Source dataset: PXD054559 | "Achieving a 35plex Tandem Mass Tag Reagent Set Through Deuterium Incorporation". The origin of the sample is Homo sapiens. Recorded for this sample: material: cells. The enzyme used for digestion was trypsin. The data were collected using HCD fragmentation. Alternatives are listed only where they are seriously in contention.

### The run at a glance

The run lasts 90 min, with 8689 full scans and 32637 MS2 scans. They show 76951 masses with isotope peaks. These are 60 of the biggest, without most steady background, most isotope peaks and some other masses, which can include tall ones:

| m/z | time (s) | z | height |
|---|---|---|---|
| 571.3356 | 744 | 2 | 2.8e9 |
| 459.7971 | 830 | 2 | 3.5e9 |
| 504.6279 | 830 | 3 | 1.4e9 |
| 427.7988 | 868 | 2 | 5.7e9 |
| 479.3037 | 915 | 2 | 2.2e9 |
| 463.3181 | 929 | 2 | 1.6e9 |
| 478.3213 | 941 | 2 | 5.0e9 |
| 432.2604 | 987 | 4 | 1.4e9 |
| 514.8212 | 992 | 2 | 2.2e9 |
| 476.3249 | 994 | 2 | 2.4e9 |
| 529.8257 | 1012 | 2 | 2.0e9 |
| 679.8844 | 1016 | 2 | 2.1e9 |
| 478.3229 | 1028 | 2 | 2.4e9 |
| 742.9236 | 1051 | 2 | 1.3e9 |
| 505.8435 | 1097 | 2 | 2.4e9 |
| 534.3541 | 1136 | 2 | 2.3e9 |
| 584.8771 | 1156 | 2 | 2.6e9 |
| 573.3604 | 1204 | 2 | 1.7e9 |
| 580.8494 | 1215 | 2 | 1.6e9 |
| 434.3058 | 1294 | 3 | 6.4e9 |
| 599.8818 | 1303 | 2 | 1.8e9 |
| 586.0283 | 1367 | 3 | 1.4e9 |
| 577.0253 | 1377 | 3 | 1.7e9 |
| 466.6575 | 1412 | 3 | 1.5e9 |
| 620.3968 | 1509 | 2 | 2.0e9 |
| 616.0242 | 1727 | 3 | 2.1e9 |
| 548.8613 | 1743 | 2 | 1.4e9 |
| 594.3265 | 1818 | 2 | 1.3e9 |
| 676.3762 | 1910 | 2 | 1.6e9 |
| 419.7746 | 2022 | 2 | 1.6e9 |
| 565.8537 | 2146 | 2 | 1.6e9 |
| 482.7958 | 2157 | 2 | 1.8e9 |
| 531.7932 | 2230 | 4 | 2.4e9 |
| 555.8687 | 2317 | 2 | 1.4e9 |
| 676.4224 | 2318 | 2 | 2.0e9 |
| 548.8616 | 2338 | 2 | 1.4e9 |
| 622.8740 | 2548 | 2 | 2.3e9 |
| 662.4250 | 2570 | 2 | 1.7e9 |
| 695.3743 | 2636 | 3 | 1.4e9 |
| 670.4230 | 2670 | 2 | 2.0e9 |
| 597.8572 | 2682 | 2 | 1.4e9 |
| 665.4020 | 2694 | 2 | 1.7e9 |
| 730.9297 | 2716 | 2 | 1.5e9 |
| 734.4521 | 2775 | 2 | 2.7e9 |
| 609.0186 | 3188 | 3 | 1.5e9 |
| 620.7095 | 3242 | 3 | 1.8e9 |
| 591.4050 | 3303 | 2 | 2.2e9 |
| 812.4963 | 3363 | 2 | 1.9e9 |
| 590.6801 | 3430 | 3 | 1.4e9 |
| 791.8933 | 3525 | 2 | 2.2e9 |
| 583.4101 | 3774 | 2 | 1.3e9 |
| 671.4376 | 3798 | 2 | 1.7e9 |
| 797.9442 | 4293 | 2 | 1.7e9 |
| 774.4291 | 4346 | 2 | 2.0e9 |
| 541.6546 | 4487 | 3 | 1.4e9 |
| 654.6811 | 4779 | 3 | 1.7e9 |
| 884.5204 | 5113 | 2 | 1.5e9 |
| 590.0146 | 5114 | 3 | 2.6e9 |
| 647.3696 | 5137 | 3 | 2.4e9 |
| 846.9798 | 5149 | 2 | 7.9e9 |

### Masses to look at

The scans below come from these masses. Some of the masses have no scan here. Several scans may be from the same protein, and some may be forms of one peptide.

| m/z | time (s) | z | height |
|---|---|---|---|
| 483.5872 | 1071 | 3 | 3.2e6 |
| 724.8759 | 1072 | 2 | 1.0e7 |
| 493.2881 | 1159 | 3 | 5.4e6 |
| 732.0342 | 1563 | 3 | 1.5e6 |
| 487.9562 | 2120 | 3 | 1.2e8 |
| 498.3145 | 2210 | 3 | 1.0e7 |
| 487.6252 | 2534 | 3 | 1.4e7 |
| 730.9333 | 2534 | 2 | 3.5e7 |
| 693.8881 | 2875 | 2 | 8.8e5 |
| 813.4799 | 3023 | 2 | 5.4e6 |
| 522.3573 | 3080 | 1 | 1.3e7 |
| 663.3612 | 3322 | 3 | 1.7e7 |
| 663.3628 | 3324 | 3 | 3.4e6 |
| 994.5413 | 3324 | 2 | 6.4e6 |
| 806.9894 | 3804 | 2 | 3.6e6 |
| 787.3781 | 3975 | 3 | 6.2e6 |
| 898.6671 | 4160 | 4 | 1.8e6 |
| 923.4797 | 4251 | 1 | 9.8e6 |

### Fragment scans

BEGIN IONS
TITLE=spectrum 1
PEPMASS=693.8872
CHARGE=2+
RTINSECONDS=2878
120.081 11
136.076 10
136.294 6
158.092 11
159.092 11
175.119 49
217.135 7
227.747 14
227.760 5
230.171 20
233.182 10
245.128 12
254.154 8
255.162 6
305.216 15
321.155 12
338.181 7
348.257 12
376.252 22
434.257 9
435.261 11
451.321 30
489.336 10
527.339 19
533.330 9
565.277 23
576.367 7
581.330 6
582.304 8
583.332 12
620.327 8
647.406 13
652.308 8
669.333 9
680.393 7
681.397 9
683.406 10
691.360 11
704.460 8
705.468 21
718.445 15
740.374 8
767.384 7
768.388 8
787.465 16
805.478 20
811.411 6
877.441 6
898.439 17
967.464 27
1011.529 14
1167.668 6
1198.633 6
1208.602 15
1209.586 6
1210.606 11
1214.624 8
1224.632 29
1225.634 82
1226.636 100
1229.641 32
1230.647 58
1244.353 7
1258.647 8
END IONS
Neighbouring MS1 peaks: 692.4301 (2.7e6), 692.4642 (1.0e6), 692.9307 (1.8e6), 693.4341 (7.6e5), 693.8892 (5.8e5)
Call: (tmtpro)-ALSAASPFYR
Reliability: almost certain, 99%
Protein: Glutamate--cysteine ligase catalytic subunit (GCLC, P48506)
Ions assigned:
| m/z | ion |
|---|---|
| 175.119 | y1 |
| 338.181 | y2 |
| 582.304 | y4 |
| 669.333 | y5 |
| 740.374 | y6 |
| 811.411 | y7 |
| 898.439 | y8 |
| 1011.529 | y9 |
| 376.252 | b1 |
| 489.336 | b2 |
| 576.367 | b3 |
| 647.406 | b4 |
| 718.445 | b5 |
| 805.478 | b6 |
| 158.092 | y1-NH3 |
| 321.155 | y2-NH3 |
| 565.277 | y4-NH3 |
| 652.308 | y5-NH3 |
| 787.465 | b6-H2O |
| 348.257 | a1 |
| 120.081 | Imm-F |
| 136.076 | Imm-Y |
| 305.216 | cleaved tag |

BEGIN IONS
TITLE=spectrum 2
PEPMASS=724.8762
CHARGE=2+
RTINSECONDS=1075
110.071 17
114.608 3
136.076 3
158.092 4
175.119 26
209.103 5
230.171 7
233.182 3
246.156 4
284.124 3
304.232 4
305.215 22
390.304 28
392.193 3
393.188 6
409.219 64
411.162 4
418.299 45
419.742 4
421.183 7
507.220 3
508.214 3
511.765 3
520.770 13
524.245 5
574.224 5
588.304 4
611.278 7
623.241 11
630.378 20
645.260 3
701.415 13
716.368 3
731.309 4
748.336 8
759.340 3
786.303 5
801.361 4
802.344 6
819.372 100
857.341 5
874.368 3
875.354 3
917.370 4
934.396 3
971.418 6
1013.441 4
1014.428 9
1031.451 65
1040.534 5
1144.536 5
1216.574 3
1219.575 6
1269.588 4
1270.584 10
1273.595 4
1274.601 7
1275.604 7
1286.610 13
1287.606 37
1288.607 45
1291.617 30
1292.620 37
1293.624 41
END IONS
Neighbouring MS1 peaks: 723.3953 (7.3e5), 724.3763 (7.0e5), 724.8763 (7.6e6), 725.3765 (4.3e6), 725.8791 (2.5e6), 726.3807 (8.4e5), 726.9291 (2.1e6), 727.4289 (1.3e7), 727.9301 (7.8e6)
Call: (tmtpro)-LPDAHSDYAR
Reliability: almost certain, 99%
Protein: RNA-binding protein 14 (RBM14, Q96PK6)
Ions assigned:
| m/z | ion |
|---|---|
| 175.119 | y1 |
| 246.156 | y2 |
| 409.219 | y3 |
| 524.245 | y4 |
| 611.278 | y5 |
| 748.336 | y6 |
| 819.372 | y7 |
| 934.396 | y8 |
| 1031.451 | y9 |
| 418.299 | b1 |
| 630.378 | b3 |
| 701.415 | b4 |
| 419.742 | b5++ |
| 1040.534 | b7 |
| 520.770 | b7++ |
| 158.092 | y1-NH3 |
| 392.193 | y3-NH3 |
| 507.220 | y4-NH3 |
| 731.309 | y6-NH3 |
| 801.361 | y7-H2O |
| 802.344 | y7-NH3 |
| 917.370 | y8-NH3 |
| 1013.441 | y9-H2O |
| 1014.428 | y9-NH3 |
| 511.765 | b7-H2O++ |
| 390.304 | a1 |
| 716.368 | precursor-NH3++ |
| 209.103 | int(AH) |
| 284.124 | int(PDA) |
| 411.162 | int(DAHS) |
| 421.183 | int(PDAH) |
| 508.214 | int(PDAHS) |
| 623.241 | int(PDAHSD) |
| 110.071 | Imm-H |
| 136.076 | Imm-Y |
| 305.215 | cleaved tag |

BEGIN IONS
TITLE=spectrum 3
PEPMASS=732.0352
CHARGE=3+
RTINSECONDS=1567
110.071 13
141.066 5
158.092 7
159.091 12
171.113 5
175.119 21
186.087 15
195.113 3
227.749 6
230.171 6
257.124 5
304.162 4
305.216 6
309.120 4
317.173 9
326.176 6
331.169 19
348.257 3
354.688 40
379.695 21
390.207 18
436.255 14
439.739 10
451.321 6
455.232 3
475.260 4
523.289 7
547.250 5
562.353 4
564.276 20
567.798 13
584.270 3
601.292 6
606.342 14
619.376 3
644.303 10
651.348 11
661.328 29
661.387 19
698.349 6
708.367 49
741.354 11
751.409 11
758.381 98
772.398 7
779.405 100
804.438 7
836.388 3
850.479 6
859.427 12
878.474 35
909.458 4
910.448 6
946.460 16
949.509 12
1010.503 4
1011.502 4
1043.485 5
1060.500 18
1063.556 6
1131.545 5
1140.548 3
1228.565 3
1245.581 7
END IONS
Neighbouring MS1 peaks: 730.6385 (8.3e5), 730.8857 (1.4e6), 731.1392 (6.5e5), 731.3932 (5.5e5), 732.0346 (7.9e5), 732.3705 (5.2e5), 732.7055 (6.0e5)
Call: (tmtpro)-MSQGAVANANSTPPPYER
Reliability: almost certain, 99%
Protein: RNA-binding protein 14 (RBM14, Q96PK6)
Ions assigned:
| m/z | ion |
|---|---|
| 175.119 | y1 |
| 304.162 | y2 |
| 564.276 | y4 |
| 661.328 | y5 |
| 331.169 | y5++ |
| 758.381 | y6 |
| 379.695 | y6++ |
| 859.427 | y7 |
| 946.460 | y8 |
| 1060.500 | y9 |
| 1131.545 | y10 |
| 1245.581 | y11 |
| 436.255 | b1 |
| 523.289 | b2 |
| 651.348 | b3 |
| 708.367 | b4 |
| 779.405 | b5 |
| 878.474 | b6 |
| 949.509 | b7 |
| 1063.556 | b8 |
| 158.092 | y1-NH3 |
| 547.250 | y4-NH3 |
| 644.303 | y5-NH3 |
| 741.354 | y6-NH3 |
| 1043.485 | y9-NH3 |
| 1228.565 | y11-NH3 |
| 751.409 | a5 |
| 850.479 | a6 |
| 171.113 | int(AV) |
| 186.087 | int(QG) |
| 195.113 | int(PP) |
| 257.124 | int(QGA) |
| 455.232 | int(PPPY) |
| 584.270 | int(PPPYE) |
| 305.216 | cleaved tag |

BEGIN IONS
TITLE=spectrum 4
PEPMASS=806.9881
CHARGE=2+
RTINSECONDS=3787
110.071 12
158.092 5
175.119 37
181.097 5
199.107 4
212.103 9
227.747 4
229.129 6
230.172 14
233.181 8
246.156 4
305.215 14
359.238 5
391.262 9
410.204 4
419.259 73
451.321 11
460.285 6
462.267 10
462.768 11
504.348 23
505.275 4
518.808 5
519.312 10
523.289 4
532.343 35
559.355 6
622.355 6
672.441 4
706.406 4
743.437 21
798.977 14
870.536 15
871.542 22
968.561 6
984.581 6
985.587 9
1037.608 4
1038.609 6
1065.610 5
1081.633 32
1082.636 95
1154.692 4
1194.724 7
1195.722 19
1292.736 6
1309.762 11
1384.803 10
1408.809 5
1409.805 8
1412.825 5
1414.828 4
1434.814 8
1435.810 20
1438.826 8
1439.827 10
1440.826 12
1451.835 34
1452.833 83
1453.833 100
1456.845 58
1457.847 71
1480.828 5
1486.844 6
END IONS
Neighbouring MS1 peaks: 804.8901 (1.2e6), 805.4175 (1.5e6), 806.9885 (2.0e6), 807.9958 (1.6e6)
Call: (tmtpro)-NLPNPTLVTIAR
Reliability: almost certain, 99%
Protein: UPF0489 protein C5orf22 (C5orf22, Q49AR2)
Ions assigned:
| m/z | ion |
|---|---|
| 175.119 | y1 |
| 246.156 | y2 |
| 359.238 | y3 |
| 460.285 | y4 |
| 559.355 | y5 |
| 672.441 | y6 |
| 870.536 | y8 |
| 984.581 | y9 |
| 1081.633 | y10 |
| 1194.724 | y11 |
| 419.259 | b1 |
| 532.343 | b2 |
| 743.437 | b4 |
| 158.092 | y1-NH3 |
| 229.129 | y2-NH3 |
| 391.262 | a1 |
| 504.348 | a2 |
| 410.204 | int(PNPT) |
| 523.289 | int(PNPTL) |
| 622.355 | int(PNPTLV) |
| 305.215 | cleaved tag |

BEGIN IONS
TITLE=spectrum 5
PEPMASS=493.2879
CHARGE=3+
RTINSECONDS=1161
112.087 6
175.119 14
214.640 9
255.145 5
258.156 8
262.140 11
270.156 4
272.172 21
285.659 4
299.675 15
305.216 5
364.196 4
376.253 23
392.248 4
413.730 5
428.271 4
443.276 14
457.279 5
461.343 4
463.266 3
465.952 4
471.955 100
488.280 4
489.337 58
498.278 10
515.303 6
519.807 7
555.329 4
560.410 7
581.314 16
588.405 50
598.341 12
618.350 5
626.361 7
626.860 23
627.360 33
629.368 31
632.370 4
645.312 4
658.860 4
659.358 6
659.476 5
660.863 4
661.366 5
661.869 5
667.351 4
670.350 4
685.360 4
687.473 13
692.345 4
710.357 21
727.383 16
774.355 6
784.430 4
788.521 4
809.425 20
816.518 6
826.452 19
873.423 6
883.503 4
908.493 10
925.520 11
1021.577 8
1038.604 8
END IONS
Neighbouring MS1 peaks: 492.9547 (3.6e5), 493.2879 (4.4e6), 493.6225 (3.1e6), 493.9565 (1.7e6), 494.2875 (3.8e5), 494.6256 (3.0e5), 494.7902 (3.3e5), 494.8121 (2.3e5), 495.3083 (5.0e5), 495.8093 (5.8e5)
Call: (tmtpro)-ALVVEM(ox)SRPR
Reliability: almost certain, 99%
Protein: RNA-binding protein 14 (RBM14, Q96PK6)
Ions assigned:
| m/z | ion |
|---|---|
| 175.119 | y1 |
| 272.172 | y2 |
| 428.271 | y3 |
| 214.640 | y3++ |
| 515.303 | y4 |
| 258.156 | y4++ |
| 376.253 | b1 |
| 489.337 | b2 |
| 588.405 | b3 |
| 687.473 | b4 |
| 816.518 | b5 |
| 255.145 | y2-NH3 |
| 498.278 | y4-NH3 |
| 598.341 | y5-CH4SO |
| 645.312 | y5-NH3 |
| 727.383 | y6-CH4SO |
| 774.355 | y6-NH3 |
| 826.452 | y7-CH4SO |
| 873.423 | y7-NH3 |
| 925.520 | y8-CH4SO |
| 1038.604 | y9-CH4SO |
| 461.343 | a2 |
| 560.410 | a3 |
| 659.476 | a4 |
| 788.521 | a5 |
| 471.955 | precursor-CH4SO+++ |
| 112.087 | Imm-R-NH3 |
| 305.216 | cleaved tag |

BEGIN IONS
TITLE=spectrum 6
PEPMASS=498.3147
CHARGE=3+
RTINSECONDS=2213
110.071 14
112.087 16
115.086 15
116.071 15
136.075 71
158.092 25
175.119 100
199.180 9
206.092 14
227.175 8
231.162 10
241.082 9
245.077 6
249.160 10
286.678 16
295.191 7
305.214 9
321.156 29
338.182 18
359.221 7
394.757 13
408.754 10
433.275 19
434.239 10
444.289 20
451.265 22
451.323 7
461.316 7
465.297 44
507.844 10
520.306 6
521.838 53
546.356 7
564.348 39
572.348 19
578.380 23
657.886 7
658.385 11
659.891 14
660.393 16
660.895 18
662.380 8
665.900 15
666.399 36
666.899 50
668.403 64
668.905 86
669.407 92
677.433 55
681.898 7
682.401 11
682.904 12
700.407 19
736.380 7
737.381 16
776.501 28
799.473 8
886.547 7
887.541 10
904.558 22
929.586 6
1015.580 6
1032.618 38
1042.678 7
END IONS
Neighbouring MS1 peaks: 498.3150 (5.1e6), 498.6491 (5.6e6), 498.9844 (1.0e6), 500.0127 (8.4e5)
Call: (tmtpro)-RQQVLLLYR
Reliability: almost certain, 99%
Protein: LYR motif-containing protein 2 (LYRM2, Q9NU23)
Ions assigned:
| m/z | ion |
|---|---|
| 175.119 | y1 |
| 338.182 | y2 |
| 451.265 | y3 |
| 564.348 | y4 |
| 677.433 | y5 |
| 776.501 | y6 |
| 904.558 | y7 |
| 1032.618 | y8 |
| 461.316 | b1 |
| 231.162 | b1++ |
| 295.191 | b2++ |
| 359.221 | b3++ |
| 408.754 | b4++ |
| 929.586 | b5 |
| 465.297 | b5++ |
| 1042.678 | b6 |
| 521.838 | b6++ |
| 578.380 | b7++ |
| 158.092 | y1-NH3 |
| 321.156 | y2-NH3 |
| 434.239 | y3-NH3 |
| 887.541 | y7-NH3 |
| 572.348 | b2-NH3 |
| 286.678 | b2-NH3++ |
| 700.407 | b3-NH3 |
| 799.473 | b4-NH3 |
| 199.180 | int(LL-CO) |
| 227.175 | int(LL) |
| 112.087 | Imm-R-NH3 |
| 136.075 | Imm-Y |
| 305.214 | cleaved tag |

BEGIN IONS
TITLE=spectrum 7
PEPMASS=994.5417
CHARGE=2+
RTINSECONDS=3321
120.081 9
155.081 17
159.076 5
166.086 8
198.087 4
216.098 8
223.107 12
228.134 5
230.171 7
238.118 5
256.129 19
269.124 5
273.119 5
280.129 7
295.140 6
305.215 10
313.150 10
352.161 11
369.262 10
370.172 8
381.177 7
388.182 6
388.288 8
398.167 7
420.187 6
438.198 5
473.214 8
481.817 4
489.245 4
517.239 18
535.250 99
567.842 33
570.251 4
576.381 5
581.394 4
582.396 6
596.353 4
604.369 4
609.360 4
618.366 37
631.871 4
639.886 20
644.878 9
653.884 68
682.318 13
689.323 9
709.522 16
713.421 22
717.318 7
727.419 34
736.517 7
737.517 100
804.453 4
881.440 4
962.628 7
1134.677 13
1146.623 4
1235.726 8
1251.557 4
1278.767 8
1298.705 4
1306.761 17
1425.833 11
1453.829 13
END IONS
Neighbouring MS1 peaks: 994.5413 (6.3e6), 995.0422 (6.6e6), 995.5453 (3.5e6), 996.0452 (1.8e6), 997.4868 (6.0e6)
Call: (tmtpro)-K(tmtpro)PGAGDTAFPGTGGF
Reliability: almost certain, 99%
Protein: RNA-binding protein 14 (RBM14, Q96PK6)
Ions assigned:
| m/z | ion |
|---|---|
| 166.086 | y1 |
| 223.107 | y2 |
| 280.129 | y3 |
| 381.177 | y4 |
| 438.198 | y5 |
| 535.250 | y6 |
| 682.318 | y7 |
| 1251.557 | y14 |
| 737.517 | b1 |
| 962.628 | b4 |
| 1134.677 | b6 |
| 1235.726 | b7 |
| 618.366 | b7++ |
| 1306.761 | b8 |
| 653.884 | b8++ |
| 1453.829 | b9 |
| 727.419 | b9++ |
| 804.453 | b11++ |
| 420.187 | y5-H2O |
| 517.239 | y6-H2O |
| 609.360 | b7-H2O++ |
| 644.878 | b8-H2O++ |
| 709.522 | a1 |
| 1278.767 | a8 |
| 1425.833 | a9 |
| 155.081 | int(PG) |
| 159.076 | int(GT) |
| 198.087 | int(GTG-H2O) |
| 216.098 | int(GTG) |
| 238.118 | int(PGT-H2O) |
| 256.129 | int(PGT) |
| 273.119 | int(GTGG) |
| 313.150 | int(PGTG) |
| 370.172 | int(PGTGG) |
| 398.167 | int(PGAGD) |
| 120.081 | Imm-F |
| 305.215 | cleaved tag |

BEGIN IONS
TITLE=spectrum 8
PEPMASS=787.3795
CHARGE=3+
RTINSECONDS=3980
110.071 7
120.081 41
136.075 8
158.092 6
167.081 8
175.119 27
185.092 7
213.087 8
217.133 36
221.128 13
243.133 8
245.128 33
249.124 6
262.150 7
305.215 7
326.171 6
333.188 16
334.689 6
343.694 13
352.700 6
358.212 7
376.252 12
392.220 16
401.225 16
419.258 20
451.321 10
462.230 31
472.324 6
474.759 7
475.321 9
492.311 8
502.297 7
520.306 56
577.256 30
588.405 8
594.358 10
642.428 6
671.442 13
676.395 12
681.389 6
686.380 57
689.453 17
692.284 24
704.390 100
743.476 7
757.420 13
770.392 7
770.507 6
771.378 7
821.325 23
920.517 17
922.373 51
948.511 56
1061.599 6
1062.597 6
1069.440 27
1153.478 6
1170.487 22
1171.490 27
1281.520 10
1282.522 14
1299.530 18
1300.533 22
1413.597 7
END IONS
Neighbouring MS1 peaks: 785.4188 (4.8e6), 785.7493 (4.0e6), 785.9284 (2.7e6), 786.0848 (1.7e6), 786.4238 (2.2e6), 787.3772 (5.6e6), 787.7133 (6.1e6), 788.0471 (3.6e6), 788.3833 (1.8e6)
Call: (tmtpro)-NTPSPFIETFTEDDEASR
Reliability: almost certain, 99%
Protein: Glutamate--cysteine ligase catalytic subunit (GCLC, P48506)
Ions assigned:
| m/z | ion |
|---|---|
| 175.119 | y1 |
| 262.150 | y2 |
| 333.188 | y3 |
| 462.230 | y4 |
| 577.256 | y5 |
| 692.284 | y6 |
| 821.325 | y7 |
| 922.373 | y8 |
| 1069.440 | y9 |
| 1170.487 | y10 |
| 1299.530 | y11 |
| 419.258 | b1 |
| 520.306 | b2 |
| 704.390 | b4 |
| 948.511 | b6 |
| 1061.599 | b7 |
| 158.092 | y1-NH3 |
| 1281.520 | y11-H2O |
| 502.297 | b2-H2O |
| 686.380 | b4-H2O |
| 492.311 | a2 |
| 676.395 | a4 |
| 920.517 | a6 |
| 167.081 | int(PS-H2O) |
| 185.092 | int(PS) |
| 217.133 | int(PF-CO) |
| 221.128 | int(TF-CO) |
| 243.133 | int(IE) |
| 245.128 | int(PF) |
| 249.124 | int(TF) |
| 358.212 | int(PFI) |
| 120.081 | Imm-F |
| 305.215 | cleaved tag |
| 1062.597 | b7 isotope |
| 1171.490 | y10 isotope |
| 1282.522 | y11-H2O isotope |
| 1300.533 | y11 isotope |

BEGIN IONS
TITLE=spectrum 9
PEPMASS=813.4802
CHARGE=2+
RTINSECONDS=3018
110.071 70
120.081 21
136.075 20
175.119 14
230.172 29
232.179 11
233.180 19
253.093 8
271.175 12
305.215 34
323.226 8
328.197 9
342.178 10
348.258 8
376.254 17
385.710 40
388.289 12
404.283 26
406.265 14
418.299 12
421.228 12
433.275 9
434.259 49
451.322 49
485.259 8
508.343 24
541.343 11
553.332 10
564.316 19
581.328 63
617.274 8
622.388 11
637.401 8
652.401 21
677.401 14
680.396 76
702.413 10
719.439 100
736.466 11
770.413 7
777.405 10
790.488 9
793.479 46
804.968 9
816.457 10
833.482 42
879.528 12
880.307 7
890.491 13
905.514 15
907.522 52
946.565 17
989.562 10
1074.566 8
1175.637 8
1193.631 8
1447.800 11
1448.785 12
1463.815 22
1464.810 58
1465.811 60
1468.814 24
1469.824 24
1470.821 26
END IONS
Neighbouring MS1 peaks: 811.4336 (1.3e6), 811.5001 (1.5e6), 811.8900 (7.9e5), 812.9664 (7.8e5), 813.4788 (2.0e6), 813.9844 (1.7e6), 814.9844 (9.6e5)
Call: (tmtpro)-AGMIIDNGVK(tmtpro)
Reliability: highly likely, 90%
Protein: Cell migration-inducing and hyaluronan-binding protein (CEMIP, Q8WUJ3)
Ions assigned:
| m/z | ion |
|---|---|
| 451.322 | y1 |
| 376.254 | b1 |
| 433.275 | b2 |
| 564.316 | b3 |
| 677.401 | b4 |
| 790.488 | b5 |
| 905.514 | b6 |
| 1175.637 | b9 |
| 348.258 | a1 |
| 804.968 | precursor-NH3++ |
| 305.215 | cleaved tag |

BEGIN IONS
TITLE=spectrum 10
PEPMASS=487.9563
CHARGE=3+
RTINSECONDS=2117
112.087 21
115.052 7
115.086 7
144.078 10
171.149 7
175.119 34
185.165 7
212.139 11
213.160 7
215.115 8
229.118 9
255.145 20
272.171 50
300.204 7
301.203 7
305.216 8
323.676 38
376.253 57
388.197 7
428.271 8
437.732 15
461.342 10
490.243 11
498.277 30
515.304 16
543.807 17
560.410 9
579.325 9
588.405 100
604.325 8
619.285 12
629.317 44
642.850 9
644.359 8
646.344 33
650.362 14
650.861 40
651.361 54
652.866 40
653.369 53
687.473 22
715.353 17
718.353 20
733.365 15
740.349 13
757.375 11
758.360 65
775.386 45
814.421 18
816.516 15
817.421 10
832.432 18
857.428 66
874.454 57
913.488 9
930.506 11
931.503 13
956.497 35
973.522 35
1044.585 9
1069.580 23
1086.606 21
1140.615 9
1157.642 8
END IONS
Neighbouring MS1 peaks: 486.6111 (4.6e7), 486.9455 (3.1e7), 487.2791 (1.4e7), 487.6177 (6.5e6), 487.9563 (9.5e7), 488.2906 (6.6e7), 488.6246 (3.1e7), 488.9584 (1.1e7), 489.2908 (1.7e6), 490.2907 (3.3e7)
Relative to scan 5, this peptide measures about 15.99 Da lighter. Shared peaks include scan 5's b1, b3, b4, b5, y1, y2, y3 and y4.
Call: (tmtpro)-ALVVEMSRPR
Reliability: almost certain, 99%
Protein: RNA-binding protein 14 (RBM14, Q96PK6)
Ions assigned:
| m/z | ion |
|---|---|
| 175.119 | y1 |
| 272.171 | y2 |
| 428.271 | y3 |
| 515.304 | y4 |
| 646.344 | y5 |
| 323.676 | y5++ |
| 775.386 | y6 |
| 388.197 | y6++ |
| 874.454 | y7 |
| 437.732 | y7++ |
| 973.522 | y8 |
| 1086.606 | y9 |
| 543.807 | y9++ |
| 376.253 | b1 |
| 588.405 | b3 |
| 687.473 | b4 |
| 816.516 | b5 |
| 255.145 | y2-NH3 |
| 498.277 | y4-NH3 |
| 629.317 | y5-NH3 |
| 757.375 | y6-H2O |
| 758.360 | y6-NH3 |
| 857.428 | y7-NH3 |
| 956.497 | y8-NH3 |
| 1069.580 | y9-NH3 |
| 461.342 | a2 |
| 560.410 | a3 |
| 185.165 | int(LV-CO) |
| 213.160 | int(LV) |
| 229.118 | int(VE) |
| 112.087 | Imm-R-NH3 |
| 305.216 | cleaved tag |

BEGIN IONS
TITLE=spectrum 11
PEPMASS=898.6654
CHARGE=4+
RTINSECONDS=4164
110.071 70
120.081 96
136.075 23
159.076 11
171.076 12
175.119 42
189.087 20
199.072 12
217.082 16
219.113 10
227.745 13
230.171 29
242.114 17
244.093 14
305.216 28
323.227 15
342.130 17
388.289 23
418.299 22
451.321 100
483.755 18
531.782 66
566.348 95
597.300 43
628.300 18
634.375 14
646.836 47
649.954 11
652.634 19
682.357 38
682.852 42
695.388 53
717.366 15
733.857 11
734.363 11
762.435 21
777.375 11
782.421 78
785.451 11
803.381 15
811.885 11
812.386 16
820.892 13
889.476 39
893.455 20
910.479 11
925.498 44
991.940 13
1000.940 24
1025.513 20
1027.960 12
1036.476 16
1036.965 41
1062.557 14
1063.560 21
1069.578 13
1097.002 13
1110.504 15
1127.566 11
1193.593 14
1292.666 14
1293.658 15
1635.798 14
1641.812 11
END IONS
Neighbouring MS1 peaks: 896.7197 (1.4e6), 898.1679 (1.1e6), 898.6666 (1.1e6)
Call: (tmtpro)-LSESGFHMVACSSTGTCAFASSTDQSEDK(tmtpro)
Reliability: almost certain, 99%
Protein: BTB/POZ domain-containing protein KCTD12 (KCTD12, Q96CX2)
Ions assigned:
| m/z | ion |
|---|---|
| 451.321 | y1 |
| 566.348 | y2 |
| 695.388 | y3 |
| 782.421 | y4 |
| 910.479 | y5 |
| 1025.513 | y6 |
| 418.299 | b1 |
| 634.375 | b3 |
| 925.498 | b6 |
| 1062.557 | b7 |
| 531.782 | b7++ |
| 1193.593 | b8 |
| 597.300 | b8++ |
| 1292.666 | b9 |
| 646.836 | b9++ |
| 682.357 | b10++ |
| 733.857 | b11++ |
| 777.375 | b12++ |
| 820.892 | b13++ |
| 893.455 | y5-NH3 |
| 811.885 | b13-H2O++ |
| 159.076 | int(TG) |
| 171.076 | int(ST-H2O) |
| 189.087 | int(ST) |
| 199.072 | int(SE-H2O) |
| 217.082 | int(SE) |
| 219.113 | int(AF) |
| 244.093 | int(DQ) |
| 110.071 | Imm-H |
| 120.081 | Imm-F |
| 305.216 | cleaved tag |
| 682.852 | b10++ isotope |
| 734.363 | b11++ isotope |
| 812.386 | b13-H2O++ isotope |

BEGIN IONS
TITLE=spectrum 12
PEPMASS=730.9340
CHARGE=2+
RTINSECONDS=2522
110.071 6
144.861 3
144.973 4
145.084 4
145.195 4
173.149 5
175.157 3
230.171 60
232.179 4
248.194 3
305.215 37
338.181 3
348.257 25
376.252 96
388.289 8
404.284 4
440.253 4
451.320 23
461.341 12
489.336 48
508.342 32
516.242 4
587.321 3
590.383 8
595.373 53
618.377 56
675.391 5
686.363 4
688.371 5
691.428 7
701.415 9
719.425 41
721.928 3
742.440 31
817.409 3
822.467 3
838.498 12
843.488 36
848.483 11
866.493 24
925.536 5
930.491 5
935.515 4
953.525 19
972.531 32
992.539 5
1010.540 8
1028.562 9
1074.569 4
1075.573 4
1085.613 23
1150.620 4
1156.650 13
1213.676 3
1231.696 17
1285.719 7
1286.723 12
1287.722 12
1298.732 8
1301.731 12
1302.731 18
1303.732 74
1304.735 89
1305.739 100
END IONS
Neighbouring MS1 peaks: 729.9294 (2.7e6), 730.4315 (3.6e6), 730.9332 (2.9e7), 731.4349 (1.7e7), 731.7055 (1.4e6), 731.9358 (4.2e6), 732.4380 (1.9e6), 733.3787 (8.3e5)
Call: (tmtpro)-AIETFSGK(tmtpro)
Reliability: almost certain, 99%
Protein: Insulin-like growth factor 2 mRNA-binding protein 1 (IGF2BP1, Q9NZI8)
Ions assigned:
| m/z | ion |
|---|---|
| 451.320 | y1 |
| 508.342 | y2 |
| 595.373 | y3 |
| 742.440 | y4 |
| 843.488 | y5 |
| 972.531 | y6 |
| 1085.613 | y7 |
| 376.252 | b1 |
| 489.336 | b2 |
| 618.377 | b3 |
| 719.425 | b4 |
| 866.493 | b5 |
| 953.525 | b6 |
| 1010.540 | b7 |
| 701.415 | b4-H2O |
| 848.483 | b5-H2O |
| 935.515 | b6-H2O |
| 992.539 | b7-H2O |
| 348.257 | a1 |
| 461.341 | a2 |
| 590.383 | a3 |
| 691.428 | a4 |
| 838.498 | a5 |
| 925.536 | a6 |
| 721.928 | precursor-H2O++ |
| 305.215 | cleaved tag |

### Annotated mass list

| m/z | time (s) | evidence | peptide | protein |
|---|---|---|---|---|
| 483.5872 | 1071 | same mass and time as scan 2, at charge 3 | (tmtpro)-LPDAHSDYAR | RBM14 |
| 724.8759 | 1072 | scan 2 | (tmtpro)-LPDAHSDYAR | RBM14 |
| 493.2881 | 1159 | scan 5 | (tmtpro)-ALVVEM(ox)SRPR | RBM14 |
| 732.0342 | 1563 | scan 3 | (tmtpro)-MSQGAVANANSTPPPYER | RBM14 |
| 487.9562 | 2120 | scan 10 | (tmtpro)-ALVVEMSRPR | RBM14 |
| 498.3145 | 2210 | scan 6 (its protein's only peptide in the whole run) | (tmtpro)-RQQVLLLYR | LYRM2 (rests on one peptide) |
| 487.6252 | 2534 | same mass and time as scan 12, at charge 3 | (tmtpro)-AIETFSGK(tmtpro) | IGF2BP1 |
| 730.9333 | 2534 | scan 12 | (tmtpro)-AIETFSGK(tmtpro) | IGF2BP1 |
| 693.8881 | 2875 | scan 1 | (tmtpro)-ALSAASPFYR | GCLC |
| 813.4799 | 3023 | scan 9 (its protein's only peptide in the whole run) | (tmtpro)-AGMIIDNGVK(tmtpro) | CEMIP (rests on one peptide) |
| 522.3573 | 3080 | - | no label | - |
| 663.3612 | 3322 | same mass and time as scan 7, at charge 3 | (tmtpro)-K(tmtpro)PGAGDTAFPGTGGF | RBM14 |
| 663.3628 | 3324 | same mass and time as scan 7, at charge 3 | (tmtpro)-K(tmtpro)PGAGDTAFPGTGGF | RBM14 |
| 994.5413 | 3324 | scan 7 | (tmtpro)-K(tmtpro)PGAGDTAFPGTGGF | RBM14 |
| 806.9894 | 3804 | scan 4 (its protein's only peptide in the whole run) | (tmtpro)-NLPNPTLVTIAR | C5orf22 (rests on one peptide) |
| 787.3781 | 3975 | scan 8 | (tmtpro)-NTPSPFIETFTEDDEASR | GCLC |
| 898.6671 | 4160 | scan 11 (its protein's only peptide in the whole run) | (tmtpro)-LSESGFHMVACSSTGTCAFASSTDQSEDK(tmtpro) | KCTD12 (rests on one peptide) |
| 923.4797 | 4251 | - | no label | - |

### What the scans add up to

- Scans 1 and 8: 2 peptides of Glutamate--cysteine ligase catalytic subunit (GCLC, P48506). These scans cover residues 212-229 and 278-287 of its 637 residues.
- Scans 2, 3, 5, 7 and 10: 4 peptides of RNA-binding protein 14 (RBM14, Q96PK6). These scans cover residues 65-74, 167-181, 561-578 and 638-647 of its 669 residues.